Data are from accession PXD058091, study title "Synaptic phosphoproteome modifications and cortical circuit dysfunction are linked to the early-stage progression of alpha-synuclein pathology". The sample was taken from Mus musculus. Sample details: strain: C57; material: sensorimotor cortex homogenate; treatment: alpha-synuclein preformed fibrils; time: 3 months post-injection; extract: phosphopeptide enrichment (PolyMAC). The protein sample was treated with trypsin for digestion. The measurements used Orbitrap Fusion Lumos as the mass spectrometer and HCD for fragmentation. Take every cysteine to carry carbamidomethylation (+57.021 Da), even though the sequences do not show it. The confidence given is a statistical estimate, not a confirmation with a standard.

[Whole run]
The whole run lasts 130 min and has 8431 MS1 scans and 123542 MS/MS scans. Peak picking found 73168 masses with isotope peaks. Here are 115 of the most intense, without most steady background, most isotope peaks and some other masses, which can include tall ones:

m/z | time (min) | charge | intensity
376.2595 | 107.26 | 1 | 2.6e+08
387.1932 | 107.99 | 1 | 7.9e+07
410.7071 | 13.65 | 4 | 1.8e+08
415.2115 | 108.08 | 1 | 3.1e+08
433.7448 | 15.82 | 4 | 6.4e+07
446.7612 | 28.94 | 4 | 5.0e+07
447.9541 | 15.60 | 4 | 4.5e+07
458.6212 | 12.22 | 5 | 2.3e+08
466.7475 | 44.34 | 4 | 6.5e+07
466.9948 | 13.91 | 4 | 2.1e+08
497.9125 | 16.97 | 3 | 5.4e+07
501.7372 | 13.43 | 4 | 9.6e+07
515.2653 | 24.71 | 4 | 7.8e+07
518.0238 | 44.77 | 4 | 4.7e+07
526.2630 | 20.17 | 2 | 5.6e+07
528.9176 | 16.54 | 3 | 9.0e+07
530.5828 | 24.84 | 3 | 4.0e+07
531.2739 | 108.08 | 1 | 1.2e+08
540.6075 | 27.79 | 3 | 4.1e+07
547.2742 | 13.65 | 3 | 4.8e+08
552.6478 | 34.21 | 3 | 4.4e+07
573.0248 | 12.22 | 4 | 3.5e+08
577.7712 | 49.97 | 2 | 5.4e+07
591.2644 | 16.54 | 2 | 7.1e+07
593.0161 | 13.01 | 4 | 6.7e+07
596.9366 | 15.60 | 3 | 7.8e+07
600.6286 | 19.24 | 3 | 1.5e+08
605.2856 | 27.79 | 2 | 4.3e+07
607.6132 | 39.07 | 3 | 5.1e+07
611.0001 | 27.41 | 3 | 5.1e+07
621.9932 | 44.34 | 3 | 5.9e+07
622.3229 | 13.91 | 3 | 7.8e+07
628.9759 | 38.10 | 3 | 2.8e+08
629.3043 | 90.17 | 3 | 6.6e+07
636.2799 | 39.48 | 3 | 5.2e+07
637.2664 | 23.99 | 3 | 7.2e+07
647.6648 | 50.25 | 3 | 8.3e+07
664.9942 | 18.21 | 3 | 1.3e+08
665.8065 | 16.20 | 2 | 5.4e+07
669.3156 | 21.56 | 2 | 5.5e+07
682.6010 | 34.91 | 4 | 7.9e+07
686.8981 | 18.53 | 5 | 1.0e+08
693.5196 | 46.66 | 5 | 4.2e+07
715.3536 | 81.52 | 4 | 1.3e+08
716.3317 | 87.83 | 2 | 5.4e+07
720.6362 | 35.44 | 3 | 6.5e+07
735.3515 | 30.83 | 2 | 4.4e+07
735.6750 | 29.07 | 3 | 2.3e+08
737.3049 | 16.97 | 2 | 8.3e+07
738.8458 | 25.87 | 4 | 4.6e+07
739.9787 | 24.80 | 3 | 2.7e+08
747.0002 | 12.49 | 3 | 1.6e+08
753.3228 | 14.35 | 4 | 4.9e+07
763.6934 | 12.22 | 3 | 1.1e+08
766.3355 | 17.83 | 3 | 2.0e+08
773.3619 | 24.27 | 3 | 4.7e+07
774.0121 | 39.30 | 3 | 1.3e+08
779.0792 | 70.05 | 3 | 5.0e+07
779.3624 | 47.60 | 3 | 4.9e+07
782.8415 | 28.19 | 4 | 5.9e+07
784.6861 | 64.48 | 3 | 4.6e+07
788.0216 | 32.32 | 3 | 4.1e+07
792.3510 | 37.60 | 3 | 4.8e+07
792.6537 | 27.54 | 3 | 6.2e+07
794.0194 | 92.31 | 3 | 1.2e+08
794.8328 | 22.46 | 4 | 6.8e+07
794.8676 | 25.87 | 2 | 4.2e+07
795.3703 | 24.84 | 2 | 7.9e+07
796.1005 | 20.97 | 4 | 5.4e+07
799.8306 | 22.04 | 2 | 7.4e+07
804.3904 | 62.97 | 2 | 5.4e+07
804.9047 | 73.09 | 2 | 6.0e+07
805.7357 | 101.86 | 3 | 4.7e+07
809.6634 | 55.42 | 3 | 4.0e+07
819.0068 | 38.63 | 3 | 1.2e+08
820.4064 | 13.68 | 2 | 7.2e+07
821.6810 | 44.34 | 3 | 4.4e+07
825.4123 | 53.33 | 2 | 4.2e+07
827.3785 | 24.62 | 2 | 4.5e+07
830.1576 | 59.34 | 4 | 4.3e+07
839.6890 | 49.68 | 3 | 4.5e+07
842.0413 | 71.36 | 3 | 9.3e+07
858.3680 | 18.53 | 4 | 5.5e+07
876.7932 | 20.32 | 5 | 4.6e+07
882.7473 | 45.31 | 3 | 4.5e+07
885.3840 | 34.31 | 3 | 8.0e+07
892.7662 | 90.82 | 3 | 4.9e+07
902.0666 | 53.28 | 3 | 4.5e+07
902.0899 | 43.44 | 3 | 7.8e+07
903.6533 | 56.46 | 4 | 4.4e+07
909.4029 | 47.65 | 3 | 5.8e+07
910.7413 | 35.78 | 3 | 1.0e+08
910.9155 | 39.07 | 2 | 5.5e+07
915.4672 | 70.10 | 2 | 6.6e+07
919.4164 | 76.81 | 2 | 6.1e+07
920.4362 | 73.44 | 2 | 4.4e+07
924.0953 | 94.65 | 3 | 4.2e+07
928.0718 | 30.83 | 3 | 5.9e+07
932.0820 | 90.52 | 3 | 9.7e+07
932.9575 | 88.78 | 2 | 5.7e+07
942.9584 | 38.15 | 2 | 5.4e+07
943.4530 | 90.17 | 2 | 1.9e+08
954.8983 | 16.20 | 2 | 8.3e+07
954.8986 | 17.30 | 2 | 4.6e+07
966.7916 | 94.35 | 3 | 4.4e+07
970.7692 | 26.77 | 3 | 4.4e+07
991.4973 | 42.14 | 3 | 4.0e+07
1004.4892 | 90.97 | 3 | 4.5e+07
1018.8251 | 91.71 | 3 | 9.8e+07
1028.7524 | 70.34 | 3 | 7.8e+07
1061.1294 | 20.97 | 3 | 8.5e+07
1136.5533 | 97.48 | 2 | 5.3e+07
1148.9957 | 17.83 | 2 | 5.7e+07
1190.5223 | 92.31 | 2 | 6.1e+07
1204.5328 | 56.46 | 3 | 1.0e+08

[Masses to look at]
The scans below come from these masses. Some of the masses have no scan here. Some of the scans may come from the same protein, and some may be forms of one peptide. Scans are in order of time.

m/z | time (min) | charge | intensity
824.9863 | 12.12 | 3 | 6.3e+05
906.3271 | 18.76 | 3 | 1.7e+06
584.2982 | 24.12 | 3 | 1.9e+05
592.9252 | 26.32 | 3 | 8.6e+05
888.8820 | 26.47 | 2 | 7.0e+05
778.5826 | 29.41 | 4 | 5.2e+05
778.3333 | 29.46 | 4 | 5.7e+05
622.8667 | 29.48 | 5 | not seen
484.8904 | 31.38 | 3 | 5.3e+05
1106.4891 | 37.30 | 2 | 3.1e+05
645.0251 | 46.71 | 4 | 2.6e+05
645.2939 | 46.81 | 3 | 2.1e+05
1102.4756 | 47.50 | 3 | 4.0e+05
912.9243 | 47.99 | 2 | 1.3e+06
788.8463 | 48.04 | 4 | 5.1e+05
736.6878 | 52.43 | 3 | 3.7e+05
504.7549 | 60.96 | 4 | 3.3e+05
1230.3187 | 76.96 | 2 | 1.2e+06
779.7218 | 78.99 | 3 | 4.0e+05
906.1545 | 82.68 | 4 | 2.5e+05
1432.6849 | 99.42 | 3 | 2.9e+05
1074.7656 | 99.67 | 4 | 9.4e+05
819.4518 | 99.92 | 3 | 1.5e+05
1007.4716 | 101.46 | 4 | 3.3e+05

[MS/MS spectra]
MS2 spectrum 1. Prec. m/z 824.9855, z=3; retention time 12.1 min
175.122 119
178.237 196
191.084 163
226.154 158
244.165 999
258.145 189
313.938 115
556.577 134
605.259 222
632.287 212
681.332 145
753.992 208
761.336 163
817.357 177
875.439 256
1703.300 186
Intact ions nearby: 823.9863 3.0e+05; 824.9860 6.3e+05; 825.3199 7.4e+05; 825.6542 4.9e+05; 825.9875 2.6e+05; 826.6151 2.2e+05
First choice: MSEKETS[Phospho]S[Phospho]GEDQESESKAEPK (20%); MSEKET[Phospho]SS[Phospho]GEDQESESKAEPK (5%); MSEKET[Phospho]S[Phospho]SGEDQESESKAEPK (5%)
The doubt is over which residue is modified.
Source protein: Rab effector MyRIP (Myrip, Q8K3I4), if the peptide is right
Identified fragments, taking the likeliest candidate:
a2: 191.084
y2-H2O: 226.154
y2: 244.165
int. EK: 258.145
b5: 605.259
y8: 875.439

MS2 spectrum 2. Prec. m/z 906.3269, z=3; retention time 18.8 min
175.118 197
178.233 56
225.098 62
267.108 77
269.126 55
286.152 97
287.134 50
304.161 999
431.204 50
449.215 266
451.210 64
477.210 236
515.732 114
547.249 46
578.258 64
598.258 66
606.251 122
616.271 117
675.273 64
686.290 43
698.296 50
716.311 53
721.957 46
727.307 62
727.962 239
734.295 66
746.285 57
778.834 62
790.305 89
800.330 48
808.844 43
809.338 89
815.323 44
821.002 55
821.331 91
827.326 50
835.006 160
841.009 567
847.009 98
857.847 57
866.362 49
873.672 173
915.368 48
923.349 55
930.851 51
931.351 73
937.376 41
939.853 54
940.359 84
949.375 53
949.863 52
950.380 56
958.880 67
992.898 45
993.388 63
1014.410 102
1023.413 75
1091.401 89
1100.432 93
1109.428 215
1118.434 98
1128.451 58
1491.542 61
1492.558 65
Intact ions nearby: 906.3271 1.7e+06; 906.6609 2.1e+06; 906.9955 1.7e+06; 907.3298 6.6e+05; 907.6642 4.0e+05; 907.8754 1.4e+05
First choice: [Gln->pyro-Glu]-QLDHES[Phospho]DDADREDEERS[Phospho]QDER (99%)
Source protein: DmX-like protein 2 (Dmxl2, Q8BPN8)
Identified fragments:
y1: 175.118
int. HE: 267.108
y2-H2O: 286.152
y2-NH3: 287.134
y2: 304.161
a4: 449.215
y7-H3PO4++: 451.210
b4: 477.210
y8-H3PO4++: 515.732
y4: 547.249
a5: 578.258
b5: 606.251
y5-H3PO4: 616.271
b6-H3PO4: 675.273
b13-H3PO4++: 746.285
b7-H3PO4: 790.305
y13-H3PO4++: 808.844
y13++: 857.847
y14-H3PO4++: 866.362
precursor-H3PO4+++: 873.672
y14++: 915.368
b10-H3PO4: 1091.401
y8: 1128.451
b13-H3PO4: 1491.542
b13-H3PO4 iso1: 1492.558

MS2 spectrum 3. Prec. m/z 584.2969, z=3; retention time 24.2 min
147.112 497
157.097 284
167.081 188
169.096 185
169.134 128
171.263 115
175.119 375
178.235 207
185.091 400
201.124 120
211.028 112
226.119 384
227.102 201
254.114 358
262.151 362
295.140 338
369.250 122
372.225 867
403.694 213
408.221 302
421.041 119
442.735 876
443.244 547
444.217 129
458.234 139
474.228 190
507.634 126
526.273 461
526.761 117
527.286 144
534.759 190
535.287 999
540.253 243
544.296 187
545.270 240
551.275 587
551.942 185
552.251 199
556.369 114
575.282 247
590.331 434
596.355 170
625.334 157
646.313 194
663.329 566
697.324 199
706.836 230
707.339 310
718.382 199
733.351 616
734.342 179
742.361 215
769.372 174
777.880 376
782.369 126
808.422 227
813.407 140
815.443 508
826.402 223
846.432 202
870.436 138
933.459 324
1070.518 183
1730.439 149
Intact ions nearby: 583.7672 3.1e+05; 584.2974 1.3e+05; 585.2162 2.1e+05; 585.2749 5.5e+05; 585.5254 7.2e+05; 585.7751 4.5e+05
First choice: VPAASPSAHSISASTPDR (99%)
Source protein: Serine/threonine-protein kinase MARK1 (Mark1, Q8VHJ5)
Identified fragments:
a2: 169.134
y1: 175.119
b5-H2O: 408.221
b10-H2O++: 444.217
y9-H2O++: 458.234
y10-H2O++: 526.761
y17+++: 551.275
y5: 575.282
y6: 646.313
y13++: 663.329
y14++: 706.836
y14++ iso1: 707.339
y7: 733.351
y15++: 742.361
y16-NH3++: 769.372
y16++: 777.880
y17++: 826.402
y8: 846.432
y9: 933.459
y10: 1070.518

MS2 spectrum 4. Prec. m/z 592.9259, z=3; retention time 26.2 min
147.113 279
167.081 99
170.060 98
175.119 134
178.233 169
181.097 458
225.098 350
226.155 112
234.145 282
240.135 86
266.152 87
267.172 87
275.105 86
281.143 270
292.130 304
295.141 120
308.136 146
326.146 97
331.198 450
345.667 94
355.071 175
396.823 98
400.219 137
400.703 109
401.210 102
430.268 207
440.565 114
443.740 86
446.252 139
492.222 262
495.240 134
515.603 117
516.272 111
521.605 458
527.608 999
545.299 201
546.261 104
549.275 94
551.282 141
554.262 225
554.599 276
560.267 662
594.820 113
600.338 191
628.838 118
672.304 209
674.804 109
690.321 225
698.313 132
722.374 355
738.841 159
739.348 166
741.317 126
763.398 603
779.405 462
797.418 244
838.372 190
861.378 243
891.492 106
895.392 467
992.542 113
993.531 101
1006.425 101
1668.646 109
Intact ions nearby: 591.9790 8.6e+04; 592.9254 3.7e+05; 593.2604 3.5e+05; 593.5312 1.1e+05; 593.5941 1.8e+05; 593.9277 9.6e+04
First choice: HSTPS[Phospho]PTKYSLS[Phospho]PSK (90%)
Source protein: E3 SUMO-protein ligase RanBP2 (Ranbp2, Q9ERU9)
Identified fragments:
y1: 147.113
b2: 225.098
y2: 234.145
b6-H3PO4++: 295.141
b3-H2O: 308.136
b3: 326.146
y3: 331.198
b7-H3PO4++: 345.667
y4-H3PO4: 400.219
y8-H3PO4++: 446.252
b5-H3PO4: 492.222
y8++: 495.240
y10-H3PO4++: 545.299
precursor-H3PO4+++: 560.267
y6-H3PO4: 600.338
b12-H3PO4++: 674.804
b7-H3PO4: 690.321
y6: 698.313
y7-H3PO4: 763.398
y7: 861.378
y8-H3PO4: 891.492
y9-H3PO4: 992.542

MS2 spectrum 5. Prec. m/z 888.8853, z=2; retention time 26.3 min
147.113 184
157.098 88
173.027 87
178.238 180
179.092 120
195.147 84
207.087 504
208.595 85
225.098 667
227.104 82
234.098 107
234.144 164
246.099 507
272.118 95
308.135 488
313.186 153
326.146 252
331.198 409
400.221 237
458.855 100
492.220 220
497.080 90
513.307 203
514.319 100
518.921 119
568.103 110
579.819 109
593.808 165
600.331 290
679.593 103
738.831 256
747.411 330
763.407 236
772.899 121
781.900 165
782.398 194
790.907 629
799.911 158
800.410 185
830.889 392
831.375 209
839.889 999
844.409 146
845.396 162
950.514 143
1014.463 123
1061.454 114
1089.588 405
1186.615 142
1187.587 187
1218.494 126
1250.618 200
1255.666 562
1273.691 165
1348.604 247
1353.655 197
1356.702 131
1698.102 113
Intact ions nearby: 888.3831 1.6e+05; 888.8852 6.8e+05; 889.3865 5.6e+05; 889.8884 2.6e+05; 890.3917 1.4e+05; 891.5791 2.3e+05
Same neutral mass as scan 4, in a different charge state and at about the same time. The peaks in common include scan 4's b2, b3, y1, y2 and y3.
First choice: HSTPS[Phospho]PTKYSLS[Phospho]PSK (95%)
Source protein: E3 SUMO-protein ligase RanBP2 (Ranbp2, Q9ERU9)
Identified fragments:
y1: 147.113
b2-H2O: 207.087
b2: 225.098
y2: 234.144
b3-H2O: 308.135
y3-H2O: 313.186
b3: 326.146
y3: 331.198
y4-H3PO4: 400.221
b5-H3PO4: 492.220
y5-H3PO4: 513.307
y6-H3PO4: 600.331
precursor-H3PO4++: 839.889
b9-H2O: 1061.454
y10-H3PO4: 1089.588
b12-H3PO4: 1348.604
y12-H3PO4: 1353.655

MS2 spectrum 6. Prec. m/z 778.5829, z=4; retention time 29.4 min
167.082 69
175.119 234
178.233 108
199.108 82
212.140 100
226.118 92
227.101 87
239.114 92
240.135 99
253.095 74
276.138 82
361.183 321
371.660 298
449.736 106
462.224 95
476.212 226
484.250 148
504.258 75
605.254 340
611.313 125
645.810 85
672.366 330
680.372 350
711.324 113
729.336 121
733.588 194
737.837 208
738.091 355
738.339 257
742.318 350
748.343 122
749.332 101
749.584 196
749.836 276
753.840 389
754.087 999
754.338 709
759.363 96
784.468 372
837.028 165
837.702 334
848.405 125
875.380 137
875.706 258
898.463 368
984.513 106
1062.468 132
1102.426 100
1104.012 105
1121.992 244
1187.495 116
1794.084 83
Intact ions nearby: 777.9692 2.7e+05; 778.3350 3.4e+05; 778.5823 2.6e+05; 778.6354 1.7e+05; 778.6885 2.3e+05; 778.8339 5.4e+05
First choice: M[Oxidation]KLDHELS[Phospho]LDRESEAGTGSSEHEDGER with an M+1 precursor (30%); M[Oxidation]KLDHELSLDRES[Phospho]EAGTGSSEHEDGER with an M+1 precursor (25%); M[Oxidation]KLDHELSLDRESEAGT[Phospho]GSSEHEDGER with an M+1 precursor (15%); M[Oxidation]KLDHELSLDRESEAGTGSS[Phospho]EHEDGER with an M+1 precursor (10%)
The doubt is over which residue is modified.
Source protein: DmX-like protein 2 (Dmxl2, Q8BPN8), if the peptide is right
Identified fragments, taking the likeliest candidate:
y1: 175.119
b2-CH4SO: 212.140
b2: 276.138
y3: 361.183
y6++: 371.660
y4: 476.212
b4: 504.258
y5: 605.254
y6: 742.318
precursor-H3PO4++++: 753.840
precursor-H3PO4++++ iso1: 754.087
precursor-H3PO4++++ iso2: 754.338
y21-H3PO4++: 1121.992

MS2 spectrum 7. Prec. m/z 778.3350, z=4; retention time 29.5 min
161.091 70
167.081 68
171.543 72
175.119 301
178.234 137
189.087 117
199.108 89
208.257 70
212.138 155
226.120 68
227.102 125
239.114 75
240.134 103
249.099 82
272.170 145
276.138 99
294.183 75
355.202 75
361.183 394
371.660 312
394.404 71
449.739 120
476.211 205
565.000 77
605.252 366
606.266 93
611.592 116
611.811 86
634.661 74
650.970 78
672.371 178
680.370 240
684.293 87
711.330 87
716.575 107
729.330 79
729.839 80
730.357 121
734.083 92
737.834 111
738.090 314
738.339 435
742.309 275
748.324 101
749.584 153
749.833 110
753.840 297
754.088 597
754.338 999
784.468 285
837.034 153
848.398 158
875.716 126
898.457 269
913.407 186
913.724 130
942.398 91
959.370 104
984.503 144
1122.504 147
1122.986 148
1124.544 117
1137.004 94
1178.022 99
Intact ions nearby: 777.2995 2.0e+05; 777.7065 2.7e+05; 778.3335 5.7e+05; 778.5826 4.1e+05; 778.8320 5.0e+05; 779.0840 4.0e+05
First choice: M[Oxidation]KLDHELS[Phospho]LDRESEAGTGSSEHEDGER (25%); M[Oxidation]KLDHELSLDRES[Phospho]EAGTGSSEHEDGER (20%); M[Oxidation]KLDHELSLDRESEAGTGSS[Phospho]EHEDGER (15%); M[Oxidation]KLDHELSLDRESEAGTGS[Phospho]SEHEDGER (15%)
The doubt is over which residue is modified.
Source protein: DmX-like protein 2 (Dmxl2, Q8BPN8), if the peptide is right
Identified fragments, taking the likeliest candidate:
y1: 175.119
b2-CH4SO: 212.138
b2: 276.138
y3: 361.183
y6++: 371.660
y4: 476.211
y5: 605.252
y17+++: 611.592
y6: 742.309
precursor-H3PO4++++: 753.840
precursor-H3PO4++++ iso1: 754.088
precursor-H3PO4++++ iso2: 754.338

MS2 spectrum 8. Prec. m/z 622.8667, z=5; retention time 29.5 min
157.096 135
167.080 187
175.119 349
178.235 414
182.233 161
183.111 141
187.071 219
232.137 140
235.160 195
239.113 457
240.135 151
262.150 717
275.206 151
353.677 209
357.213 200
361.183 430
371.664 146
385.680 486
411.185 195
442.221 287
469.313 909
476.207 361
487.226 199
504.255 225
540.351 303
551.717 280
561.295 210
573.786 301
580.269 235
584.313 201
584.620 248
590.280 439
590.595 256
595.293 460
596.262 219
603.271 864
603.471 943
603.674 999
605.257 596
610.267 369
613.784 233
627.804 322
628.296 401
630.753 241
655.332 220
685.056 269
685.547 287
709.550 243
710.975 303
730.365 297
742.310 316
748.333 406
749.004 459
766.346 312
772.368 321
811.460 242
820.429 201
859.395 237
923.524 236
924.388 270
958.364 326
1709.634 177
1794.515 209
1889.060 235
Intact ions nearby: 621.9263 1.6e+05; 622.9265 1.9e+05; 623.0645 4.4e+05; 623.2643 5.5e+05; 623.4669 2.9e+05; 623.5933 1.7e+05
First choice: M[Oxidation]KLDHELSLDRES[Phospho]EAGTGSSEHEDGER (45%); M[Oxidation]KLDHELS[Phospho]LDRESEAGTGSSEHEDGER (35%)
The doubt is over which residue is modified.
Source protein: DmX-like protein 2 (Dmxl2, Q8BPN8)
Identified fragments, taking the likeliest candidate:
y1: 175.119
int. KLD: 357.213
y3: 361.183
y6++: 371.664
b6++: 385.680
b7++: 442.221
y4: 476.207
b4-NH3: 487.226
b4: 504.255
y10++: 551.717
precursor-H3PO4^5: 603.271
precursor-H3PO4^5 iso1: 603.471
precursor-H3PO4^5 iso2: 603.674
y5: 605.257
y12++: 630.753
y6: 742.310

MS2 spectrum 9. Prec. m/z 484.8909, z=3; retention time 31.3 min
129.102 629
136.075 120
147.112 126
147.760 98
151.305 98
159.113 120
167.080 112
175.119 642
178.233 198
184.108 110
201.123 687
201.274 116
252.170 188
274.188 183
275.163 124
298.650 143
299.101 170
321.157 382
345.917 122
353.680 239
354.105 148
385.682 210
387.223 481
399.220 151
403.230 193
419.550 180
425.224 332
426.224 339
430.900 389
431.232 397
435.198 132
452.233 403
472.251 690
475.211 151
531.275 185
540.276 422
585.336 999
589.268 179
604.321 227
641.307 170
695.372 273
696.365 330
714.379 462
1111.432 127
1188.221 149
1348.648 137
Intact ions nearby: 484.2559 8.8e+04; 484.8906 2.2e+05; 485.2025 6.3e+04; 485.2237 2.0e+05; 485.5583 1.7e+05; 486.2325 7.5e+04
First choice: M[Oxidation]KLDHELS[Phospho]LDR (99%)
Source protein: DmX-like protein 2 (Dmxl2, Q8BPN8)
Identified fragments:
y1: 175.119
b5++: 321.157
b6++: 385.682
y3: 403.230
y7-H3PO4++: 426.224
precursor-H3PO4+++: 452.233
y4-H3PO4: 472.251
y7++: 475.211
y9-H3PO4++: 540.276
y5-H3PO4: 585.336
y9++: 589.268
y10-H3PO4++: 604.321
b5: 641.307
y6-H3PO4: 714.379

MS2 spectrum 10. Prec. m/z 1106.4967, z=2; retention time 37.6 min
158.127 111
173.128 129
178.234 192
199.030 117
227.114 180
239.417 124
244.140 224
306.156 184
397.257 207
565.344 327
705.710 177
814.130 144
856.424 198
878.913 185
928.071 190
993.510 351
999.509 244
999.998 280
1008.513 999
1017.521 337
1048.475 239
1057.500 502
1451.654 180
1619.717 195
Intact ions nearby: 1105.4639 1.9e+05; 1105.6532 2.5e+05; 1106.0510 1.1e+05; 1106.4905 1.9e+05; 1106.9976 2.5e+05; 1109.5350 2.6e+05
First choice: SRPSS[Phospho]DLNNSTLQS[Phospho]PAHLK (20%); SRPSSDLNNS[Phospho]TLQS[Phospho]PAHLK (10%); SRPS[Phospho]SDLNNSTLQS[Phospho]PAHLK (10%); SRPSSDLNNST[Phospho]LQS[Phospho]PAHLK (5%)
The doubt is over which residue is modified.
Source protein: Serine/threonine-protein kinase MARK1 (Mark1, Q8VHJ5), if the peptide is right
Identified fragments, taking the likeliest candidate:
b2-NH3: 227.114
b2: 244.140
int. PAH: 306.156
y3: 397.257
y5: 565.344
precursor-H3PO4++: 1057.500

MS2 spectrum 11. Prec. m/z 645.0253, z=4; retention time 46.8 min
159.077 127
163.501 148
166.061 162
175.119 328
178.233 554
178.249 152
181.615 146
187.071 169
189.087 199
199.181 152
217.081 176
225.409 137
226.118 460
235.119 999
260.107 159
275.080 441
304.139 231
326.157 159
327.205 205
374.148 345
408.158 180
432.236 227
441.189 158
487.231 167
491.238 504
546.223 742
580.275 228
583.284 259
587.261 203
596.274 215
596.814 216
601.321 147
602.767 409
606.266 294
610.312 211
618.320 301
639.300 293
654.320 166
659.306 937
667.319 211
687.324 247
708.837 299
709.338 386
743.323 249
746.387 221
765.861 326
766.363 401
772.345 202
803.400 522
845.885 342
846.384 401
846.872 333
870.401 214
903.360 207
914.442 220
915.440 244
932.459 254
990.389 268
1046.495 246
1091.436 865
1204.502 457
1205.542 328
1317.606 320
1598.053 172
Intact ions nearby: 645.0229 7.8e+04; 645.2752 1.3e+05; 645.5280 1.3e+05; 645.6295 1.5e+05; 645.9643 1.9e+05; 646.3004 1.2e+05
First choice: YM[Oxidation]PRGS[Phospho]VCNVLLTSCHDGVCR (99%)
Source protein: DmX-like protein 2 (Dmxl2, Q8BPN8)
Identified fragments:
y1: 175.119
int. NVL: 327.205
int. VCN: 374.148
b3: 408.158
int. CNVL: 487.231
y4: 491.238
y9++: 546.223
y10++: 602.767
y5: 606.266
y11++: 659.306
y12++: 708.837
y12++ iso1: 709.338
y6: 743.323
y13++: 765.861
y13++ iso1: 766.363
y14++: 845.885
y14++ iso1: 846.384
y7: 903.360
y8: 990.389
y9: 1091.436
y10: 1204.502
y11: 1317.606

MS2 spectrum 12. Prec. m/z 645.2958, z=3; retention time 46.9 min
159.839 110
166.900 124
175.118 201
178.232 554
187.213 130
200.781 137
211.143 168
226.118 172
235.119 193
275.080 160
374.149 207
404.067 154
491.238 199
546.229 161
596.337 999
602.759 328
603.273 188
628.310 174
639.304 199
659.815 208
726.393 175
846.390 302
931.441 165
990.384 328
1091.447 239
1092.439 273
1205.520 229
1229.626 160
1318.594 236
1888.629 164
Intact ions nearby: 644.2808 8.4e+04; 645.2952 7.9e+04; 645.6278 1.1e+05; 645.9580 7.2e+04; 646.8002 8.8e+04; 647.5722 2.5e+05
Against scan 11, this peptide measures about 643.21 Da lighter. Shared peaks include that scan's y1, y4, y8, y9, y9++ and y10++.
First choice: GSVCNVLLTSCHDGVCR (90%)
Source protein: DmX-like protein 2 (Dmxl2, Q8BPN8)
Identified fragments:
y1: 175.118
b3-H2O: 226.118
int. VCN: 374.149
y4: 491.238
y9++: 546.229
y10++: 602.759
y8: 990.384
y9: 1091.447

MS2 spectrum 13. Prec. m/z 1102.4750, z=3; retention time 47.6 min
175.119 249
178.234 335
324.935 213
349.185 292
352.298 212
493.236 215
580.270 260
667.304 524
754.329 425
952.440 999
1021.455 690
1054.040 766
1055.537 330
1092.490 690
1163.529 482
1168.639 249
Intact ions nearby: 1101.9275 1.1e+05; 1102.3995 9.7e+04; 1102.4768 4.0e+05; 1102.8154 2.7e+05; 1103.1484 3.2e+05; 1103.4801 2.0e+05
First choice: YGVGEAGPGVETGEAGLGGGSGGGAAAS[Phospho]PTSSSGSSSR (90%)
Source protein: Histamine H3 receptor (Hrh3, P58406)
Identified fragments:
y1: 175.119
y3: 349.185
y5: 493.236
y6: 580.270
y7: 667.304
y8: 754.329
y10: 952.440
y11-H3PO4: 1021.455
y12-H3PO4: 1092.490
y13-H3PO4: 1163.529

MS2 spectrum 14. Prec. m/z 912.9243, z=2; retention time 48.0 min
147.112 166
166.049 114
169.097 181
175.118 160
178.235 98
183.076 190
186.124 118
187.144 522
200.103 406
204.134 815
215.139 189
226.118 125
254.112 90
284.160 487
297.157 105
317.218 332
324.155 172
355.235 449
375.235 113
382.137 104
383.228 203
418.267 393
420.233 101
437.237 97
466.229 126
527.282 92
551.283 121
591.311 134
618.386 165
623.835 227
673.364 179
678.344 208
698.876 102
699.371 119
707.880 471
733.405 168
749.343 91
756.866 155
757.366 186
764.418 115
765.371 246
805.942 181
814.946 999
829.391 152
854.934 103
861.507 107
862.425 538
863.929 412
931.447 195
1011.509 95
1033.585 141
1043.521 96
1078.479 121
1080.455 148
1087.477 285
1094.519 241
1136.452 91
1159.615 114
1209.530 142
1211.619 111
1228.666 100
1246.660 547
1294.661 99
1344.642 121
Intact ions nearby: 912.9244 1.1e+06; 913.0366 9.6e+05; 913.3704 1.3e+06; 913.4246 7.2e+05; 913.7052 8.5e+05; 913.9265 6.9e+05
First choice: TIS[Phospho]VSGS[Phospho]TAKDTVTIGK (95%)
Source protein: DmX-like protein 2 (Dmxl2, Q8BPN8)
Identified fragments:
y1: 147.112
y2-H2O: 186.124
a2: 187.144
y2: 204.134
b2: 215.139
b3-H3PO4: 284.160
y3: 317.218
b3: 382.137
b4-H3PO4: 383.228
y4: 418.267
b6-H3PO4: 527.282
y6: 618.386
y13-H3PO4++: 623.835
y14-H3PO4++: 673.364
y7: 733.405
y15-H3PO4++: 756.866
y15-H3PO4++ iso1: 757.366
y8: 861.507
precursor-H3PO4++: 863.929
y10: 1033.585
y12-H3PO4: 1159.615
y13-H3PO4: 1246.660
y13: 1344.642

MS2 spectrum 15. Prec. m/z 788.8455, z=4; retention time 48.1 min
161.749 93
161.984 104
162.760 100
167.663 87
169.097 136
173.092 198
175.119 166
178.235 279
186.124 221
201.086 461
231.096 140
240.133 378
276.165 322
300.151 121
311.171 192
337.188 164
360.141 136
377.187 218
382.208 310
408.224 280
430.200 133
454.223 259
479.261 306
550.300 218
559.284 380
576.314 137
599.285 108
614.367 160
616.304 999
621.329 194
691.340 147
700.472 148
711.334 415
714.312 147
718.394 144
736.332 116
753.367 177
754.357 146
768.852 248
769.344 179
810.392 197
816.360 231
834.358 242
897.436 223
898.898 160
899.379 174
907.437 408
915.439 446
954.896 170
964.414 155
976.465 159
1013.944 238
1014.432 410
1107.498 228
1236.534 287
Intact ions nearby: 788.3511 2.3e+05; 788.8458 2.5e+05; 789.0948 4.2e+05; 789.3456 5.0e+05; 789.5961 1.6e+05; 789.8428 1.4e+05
First choice: AEVGKDESVITEEMNGKEMS[Phospho]PGHGPGETR with an M+1 precursor (98%)
Source protein: Band 4.1-like protein 2 (Epb41l2, O70318)
Identified fragments:
a2: 173.092
y1: 175.119
int. GK: 186.124
b2: 201.086
int. TE: 231.096
y2: 276.165
b3: 300.151
int. TEE: 360.141
y7++: 377.187
y9++: 454.223
y5: 559.284
y6-NH3: 599.285
y6: 616.304
b7-H2O: 711.334
y7-NH3: 736.332
y7: 753.367
y8: 810.392
b8: 816.360
b9-H2O: 897.436
y9: 907.437
b9: 915.439
y10-H3PO4: 976.465
y11-H3PO4: 1107.498
y12-H3PO4: 1236.534

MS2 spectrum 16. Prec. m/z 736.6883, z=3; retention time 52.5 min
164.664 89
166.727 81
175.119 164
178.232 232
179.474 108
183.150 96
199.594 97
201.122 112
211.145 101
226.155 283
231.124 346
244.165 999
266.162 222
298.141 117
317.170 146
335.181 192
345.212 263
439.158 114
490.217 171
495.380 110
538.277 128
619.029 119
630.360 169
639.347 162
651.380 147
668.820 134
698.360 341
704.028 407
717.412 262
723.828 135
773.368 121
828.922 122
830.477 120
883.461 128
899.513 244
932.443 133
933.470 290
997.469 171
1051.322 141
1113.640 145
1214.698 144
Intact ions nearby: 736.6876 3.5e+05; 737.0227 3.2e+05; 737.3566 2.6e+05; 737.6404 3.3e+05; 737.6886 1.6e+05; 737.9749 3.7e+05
First choice: no reliable match

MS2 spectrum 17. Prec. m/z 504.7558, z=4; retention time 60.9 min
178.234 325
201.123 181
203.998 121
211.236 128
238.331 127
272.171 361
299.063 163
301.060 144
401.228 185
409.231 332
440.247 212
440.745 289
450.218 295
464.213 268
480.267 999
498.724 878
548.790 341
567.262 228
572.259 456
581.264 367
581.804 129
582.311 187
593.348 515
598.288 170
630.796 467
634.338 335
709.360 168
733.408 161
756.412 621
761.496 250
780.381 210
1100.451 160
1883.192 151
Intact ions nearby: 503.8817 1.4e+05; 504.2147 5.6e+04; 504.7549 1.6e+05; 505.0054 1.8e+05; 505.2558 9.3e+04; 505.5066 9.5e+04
First choice: RRAS[Phospho]TQFSFVYLAHPR (50%); RRAST[Phospho]QFSFVYLAHPR (35%); RRASTQFS[Phospho]FVYLAHPR (5%)
The doubt is over which residue is modified.
Source protein: DmX-like protein 2 (Dmxl2, Q8BPN8)
Identified fragments, taking the likeliest candidate:
y2: 272.171
y3: 409.231
b7++: 464.213
y4: 480.267
b8-H2O++: 498.724
b9-H2O++: 572.259
b9++: 581.264
b10-H3PO4++: 581.804
y5: 593.348
b10++: 630.796
y6: 756.412

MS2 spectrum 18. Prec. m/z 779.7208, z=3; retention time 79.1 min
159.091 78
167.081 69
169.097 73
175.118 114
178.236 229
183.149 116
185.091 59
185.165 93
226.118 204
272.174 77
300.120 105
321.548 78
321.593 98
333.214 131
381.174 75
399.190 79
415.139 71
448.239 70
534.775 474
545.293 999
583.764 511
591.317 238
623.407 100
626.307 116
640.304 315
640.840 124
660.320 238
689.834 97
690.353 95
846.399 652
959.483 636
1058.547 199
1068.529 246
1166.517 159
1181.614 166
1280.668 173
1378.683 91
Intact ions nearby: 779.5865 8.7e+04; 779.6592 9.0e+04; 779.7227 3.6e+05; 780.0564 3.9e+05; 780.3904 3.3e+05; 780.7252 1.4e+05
First choice: KGRIS[Phospho]VGSDADLVIWDPDSVK (55%); KGRISVGS[Phospho]DADLVIWDPDSVK (35%)
The doubt is over which residue is modified.
Source protein: Dihydropyrimidinase-related protein 2 (Dpysl2, O08553)
Identified fragments, taking the likeliest candidate:
immonium W: 159.091
b2-NH3: 169.097
int. PDS: 300.120
y3: 333.214
int. PDSV: 399.190
y4: 448.239
b11-H3PO4++: 534.775
y5: 545.293
b11++: 583.764
b12-H3PO4++: 591.317
b6-H3PO4: 623.407
b12++: 640.304
y6: 660.320
b13++: 689.834
y7: 846.399
y8: 959.483
y9: 1058.547
b11-H3PO4: 1068.529
b11: 1166.517
b12-H3PO4: 1181.614
b13: 1378.683

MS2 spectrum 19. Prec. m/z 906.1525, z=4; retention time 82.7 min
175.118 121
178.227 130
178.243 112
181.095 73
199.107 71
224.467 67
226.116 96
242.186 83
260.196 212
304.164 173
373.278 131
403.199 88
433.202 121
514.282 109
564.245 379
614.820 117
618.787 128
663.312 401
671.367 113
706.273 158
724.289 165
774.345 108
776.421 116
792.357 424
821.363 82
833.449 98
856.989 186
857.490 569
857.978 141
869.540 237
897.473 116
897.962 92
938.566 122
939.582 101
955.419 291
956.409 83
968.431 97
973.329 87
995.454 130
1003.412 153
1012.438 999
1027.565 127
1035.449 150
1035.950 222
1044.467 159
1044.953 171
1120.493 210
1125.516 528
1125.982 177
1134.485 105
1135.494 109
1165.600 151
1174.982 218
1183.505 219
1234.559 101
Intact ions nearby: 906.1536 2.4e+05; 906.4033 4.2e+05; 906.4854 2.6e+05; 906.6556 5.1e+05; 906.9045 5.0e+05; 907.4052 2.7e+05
First choice: EAEEQHPEAVNWEDRPST[Phospho]PTILGYEVMEER (60%); EAEEQHPEAVNWEDRPS[Phospho]TPTILGYEVMEER (25%)
The doubt is over which residue is modified.
Source protein: Sorting nexin-16 (Snx16, Q8C080)
Identified fragments, taking the likeliest candidate:
y1: 175.118
int. PT-H2O: 181.095
int. PT: 199.107
y2: 304.164
y3: 433.202
y4: 564.245
y5: 663.312
b6-H2O: 706.273
b6: 724.289
y6-H2O: 774.345
y6: 792.357
y7: 955.419
b9-H2O: 1003.412
y8: 1012.438
b18-H3PO4++: 1044.467
b10: 1120.493
y9: 1125.516
b20-H2O++: 1183.505

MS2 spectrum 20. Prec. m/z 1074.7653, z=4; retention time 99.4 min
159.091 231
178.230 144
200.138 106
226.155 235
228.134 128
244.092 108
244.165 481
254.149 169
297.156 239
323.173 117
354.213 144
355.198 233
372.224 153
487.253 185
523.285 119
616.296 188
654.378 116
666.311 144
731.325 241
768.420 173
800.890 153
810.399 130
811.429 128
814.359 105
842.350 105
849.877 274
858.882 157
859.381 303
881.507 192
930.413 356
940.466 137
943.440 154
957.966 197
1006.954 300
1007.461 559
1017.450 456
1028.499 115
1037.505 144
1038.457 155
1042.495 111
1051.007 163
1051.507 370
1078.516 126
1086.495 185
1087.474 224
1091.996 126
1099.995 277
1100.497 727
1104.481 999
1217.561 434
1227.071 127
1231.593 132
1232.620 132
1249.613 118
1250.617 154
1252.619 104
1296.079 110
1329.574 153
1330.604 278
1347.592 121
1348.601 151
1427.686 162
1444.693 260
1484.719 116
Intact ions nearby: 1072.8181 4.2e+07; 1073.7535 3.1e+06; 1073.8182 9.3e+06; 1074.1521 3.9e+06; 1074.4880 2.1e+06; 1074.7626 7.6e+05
First choice: LRTES[Phospho]IEEHATPNSAPAQWPGVSSLINLLSSAQDEDQPK (65%); LRT[Phospho]ESIEEHATPNSAPAQWPGVSSLINLLSSAQDEDQPK (20%)
The doubt is over which residue is modified.
Source protein: DmX-like protein 2 (Dmxl2, Q8BPN8)
Identified fragments, taking the likeliest candidate:
immonium W: 159.091
int. IN-CO: 200.138
y2-H2O: 226.155
int. IN: 228.134
int. QD: 244.092
y2: 244.165
int. PGV: 254.149
int. PAQ: 297.156
b3-NH3: 354.213
y3-NH3: 355.198
y3: 372.224
y4: 487.253
y5: 616.296
y6: 731.325
b7-H3PO4: 811.429
b14-H2O++: 814.359
y7-NH3: 842.350
b15-H2O++: 849.877
b15++: 858.882
y7: 859.381
y8: 930.413
b8-H3PO4: 940.466
b18-H3PO4++: 957.966
b18++: 1006.954
b18++ iso1: 1007.461
y9: 1017.450
b8: 1038.457
b19-H3PO4++: 1051.007
b19-H3PO4++ iso1: 1051.507
b19++: 1099.995
y10: 1104.481
y11: 1217.561
b11-H3PO4: 1249.613
b11-H3PO4 iso1: 1250.617
b11-H2O: 1329.574
b11: 1347.592
b11 iso1: 1348.601
y13-NH3: 1427.686
y13: 1444.693

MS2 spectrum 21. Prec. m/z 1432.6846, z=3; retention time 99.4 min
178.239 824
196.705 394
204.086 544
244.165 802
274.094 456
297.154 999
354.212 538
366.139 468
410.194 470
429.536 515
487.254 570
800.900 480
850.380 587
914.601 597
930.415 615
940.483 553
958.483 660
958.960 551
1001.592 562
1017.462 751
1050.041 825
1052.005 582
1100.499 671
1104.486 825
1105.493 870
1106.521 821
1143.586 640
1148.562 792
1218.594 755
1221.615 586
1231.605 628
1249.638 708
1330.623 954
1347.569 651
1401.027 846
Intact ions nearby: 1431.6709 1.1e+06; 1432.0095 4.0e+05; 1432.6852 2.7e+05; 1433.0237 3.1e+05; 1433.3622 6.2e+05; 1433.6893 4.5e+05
First choice: LRTESIEEHATPNSAPAQWPGVSS[Phospho]LINLLSSAQDEDQPK (20%); LRTESIEEHATPNSAPAQWPGVS[Phospho]SLINLLSSAQDEDQPK (15%); LRTESIEEHAT[Phospho]PNSAPAQWPGVSSLINLLSSAQDEDQPK (10%); LRTESIEEHATPNS[Phospho]APAQWPGVSSLINLLSSAQDEDQPK (10%)
The doubt is over which residue is modified.
Source protein: DmX-like protein 2 (Dmxl2, Q8BPN8), if the peptide is right
Identified fragments, taking the likeliest candidate:
y2: 244.165
int. PAQ: 297.154
b3-NH3: 354.212
y4: 487.254
y8: 930.415
b8-H2O: 940.483
b8: 958.483
y9: 1017.462
y10: 1104.486
y10 iso1: 1105.493
b10-H2O: 1148.562
b11-H2O: 1249.638
y12: 1330.623

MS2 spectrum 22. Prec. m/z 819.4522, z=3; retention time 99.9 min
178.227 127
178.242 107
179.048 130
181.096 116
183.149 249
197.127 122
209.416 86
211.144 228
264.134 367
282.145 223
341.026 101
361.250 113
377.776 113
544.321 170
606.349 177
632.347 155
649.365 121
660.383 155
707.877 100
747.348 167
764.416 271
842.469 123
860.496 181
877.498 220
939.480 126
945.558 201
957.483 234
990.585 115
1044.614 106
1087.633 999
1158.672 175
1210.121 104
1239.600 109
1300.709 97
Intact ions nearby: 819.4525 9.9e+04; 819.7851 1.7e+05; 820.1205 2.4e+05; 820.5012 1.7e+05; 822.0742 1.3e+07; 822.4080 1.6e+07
First choice: QLQS[Phospho]PLPLPTTLPLLSASIASTK (90%)
Source protein: DmX-like protein 2 (Dmxl2, Q8BPN8)
Identified fragments:
int. PL-CO: 183.149
int. PL: 211.144
y11++: 544.321
y6: 606.349
b6-H3PO4: 649.365
b6: 747.348
y8: 764.416
y9: 877.498
b8-H2O: 939.480
b8: 957.483
y10: 990.585
y11: 1087.633
b11-H3PO4: 1158.672
b11-NH3: 1239.600

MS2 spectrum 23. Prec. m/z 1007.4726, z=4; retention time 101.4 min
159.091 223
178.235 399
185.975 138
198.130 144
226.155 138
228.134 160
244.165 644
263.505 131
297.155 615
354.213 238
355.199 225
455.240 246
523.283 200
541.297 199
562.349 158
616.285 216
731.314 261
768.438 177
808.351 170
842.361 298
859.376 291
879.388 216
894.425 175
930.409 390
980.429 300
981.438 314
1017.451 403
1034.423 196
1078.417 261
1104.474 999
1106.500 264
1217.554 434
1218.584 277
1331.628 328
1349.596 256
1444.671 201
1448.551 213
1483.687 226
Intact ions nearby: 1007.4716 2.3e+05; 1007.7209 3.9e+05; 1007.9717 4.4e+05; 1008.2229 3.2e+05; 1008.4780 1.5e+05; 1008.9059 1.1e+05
First choice: TES[Phospho]IEEHATPNSAPAQWPGVSSLINLLSSAQDEDQPK (40%); T[Phospho]ESIEEHATPNSAPAQWPGVSSLINLLSSAQDEDQPK (35%); TESIEEHAT[Phospho]PNSAPAQWPGVSSLINLLSSAQDEDQPK (10%)
The doubt is over which residue is modified.
Source protein: DmX-like protein 2 (Dmxl2, Q8BPN8)
Identified fragments, taking the likeliest candidate:
immonium W: 159.091
y2-H2O: 226.155
int. IN: 228.134
y2: 244.165
int. PAQ: 297.155
y3-H2O: 354.213
y3-NH3: 355.199
int. PGVSSL: 541.297
y5: 616.285
y6: 731.314
b7-H3PO4: 808.351
y7-NH3: 842.361
y7: 859.376
b8-H3PO4: 879.388
y8: 930.409
b9-H3PO4: 980.429
b9-H3PO4 iso1: 981.438
y9: 1017.451
b9: 1078.417
y10: 1104.474
y11: 1217.554
b13-H3PO4: 1349.596
y13: 1444.671

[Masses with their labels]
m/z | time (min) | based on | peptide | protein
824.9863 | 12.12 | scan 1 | MSEKETS[Phospho]S[Phospho]GEDQESESKAEPK (only a guess) | Myrip, if the peptide is right
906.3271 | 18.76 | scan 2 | [Gln->pyro-Glu]-QLDHES[Phospho]DDADREDEERS[Phospho]QDER | Dmxl2
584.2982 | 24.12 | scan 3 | VPAASPSAHSISASTPDR | Mark1
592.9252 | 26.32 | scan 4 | HSTPS[Phospho]PTKYSLS[Phospho]PSK | Ranbp2
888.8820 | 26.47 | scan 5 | HSTPS[Phospho]PTKYSLS[Phospho]PSK | Ranbp2
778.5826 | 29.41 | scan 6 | M[Oxidation]KLDHELS[Phospho]LDRESEAGTGSSEHEDGER with an M+1 precursor (only a guess) | Dmxl2, if the peptide is right
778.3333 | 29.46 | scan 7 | M[Oxidation]KLDHELS[Phospho]LDRESEAGTGSSEHEDGER (only a guess) | Dmxl2, if the peptide is right
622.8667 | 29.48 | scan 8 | M[Oxidation]KLDHELSLDRES[Phospho]EAGTGSSEHEDGER (site uncertain) | Dmxl2
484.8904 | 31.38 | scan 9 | M[Oxidation]KLDHELS[Phospho]LDR | Dmxl2
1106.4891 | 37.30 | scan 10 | SRPSS[Phospho]DLNNSTLQS[Phospho]PAHLK (only a guess) | Mark1, if the peptide is right
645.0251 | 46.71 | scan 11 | YM[Oxidation]PRGS[Phospho]VCNVLLTSCHDGVCR | Dmxl2
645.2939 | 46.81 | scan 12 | GSVCNVLLTSCHDGVCR | Dmxl2
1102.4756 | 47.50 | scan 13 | YGVGEAGPGVETGEAGLGGGSGGGAAAS[Phospho]PTSSSGSSSR | Hrh3
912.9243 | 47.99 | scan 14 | TIS[Phospho]VSGS[Phospho]TAKDTVTIGK | Dmxl2
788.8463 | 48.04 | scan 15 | AEVGKDESVITEEMNGKEMS[Phospho]PGHGPGETR with an M+1 precursor | Epb41l2
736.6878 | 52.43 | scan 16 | unknown | -
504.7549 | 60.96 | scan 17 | RRAS[Phospho]TQFSFVYLAHPR (site uncertain) | Dmxl2
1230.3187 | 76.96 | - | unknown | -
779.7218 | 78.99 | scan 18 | KGRIS[Phospho]VGSDADLVIWDPDSVK (site uncertain) | Dpysl2
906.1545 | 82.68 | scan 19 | EAEEQHPEAVNWEDRPST[Phospho]PTILGYEVMEER (site uncertain) | Snx16
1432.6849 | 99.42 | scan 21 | LRTESIEEHATPNSAPAQWPGVSS[Phospho]LINLLSSAQDEDQPK (only a guess) | Dmxl2, if the peptide is right
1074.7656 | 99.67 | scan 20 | LRTES[Phospho]IEEHATPNSAPAQWPGVSSLINLLSSAQDEDQPK (site uncertain) | Dmxl2
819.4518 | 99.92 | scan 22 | QLQS[Phospho]PLPLPTTLPLLSASIASTK | Dmxl2
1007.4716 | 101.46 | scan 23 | TES[Phospho]IEEHATPNSAPAQWPGVSSLINLLSSAQDEDQPK (site uncertain) | Dmxl2

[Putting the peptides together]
- Scans 2, 8, 9, 11, 12, 14, 17, 20, 22 and 23: 10 peptides of DmX-like protein 2 (Dmxl2, Q8BPN8). These scans cover residues 218-233, 246-266, 418-438, 444-470, 1397-1413, 2189-2211 and 2296-2334 of its 3032 residues. Scans 6, 7 and 21 may belong here too.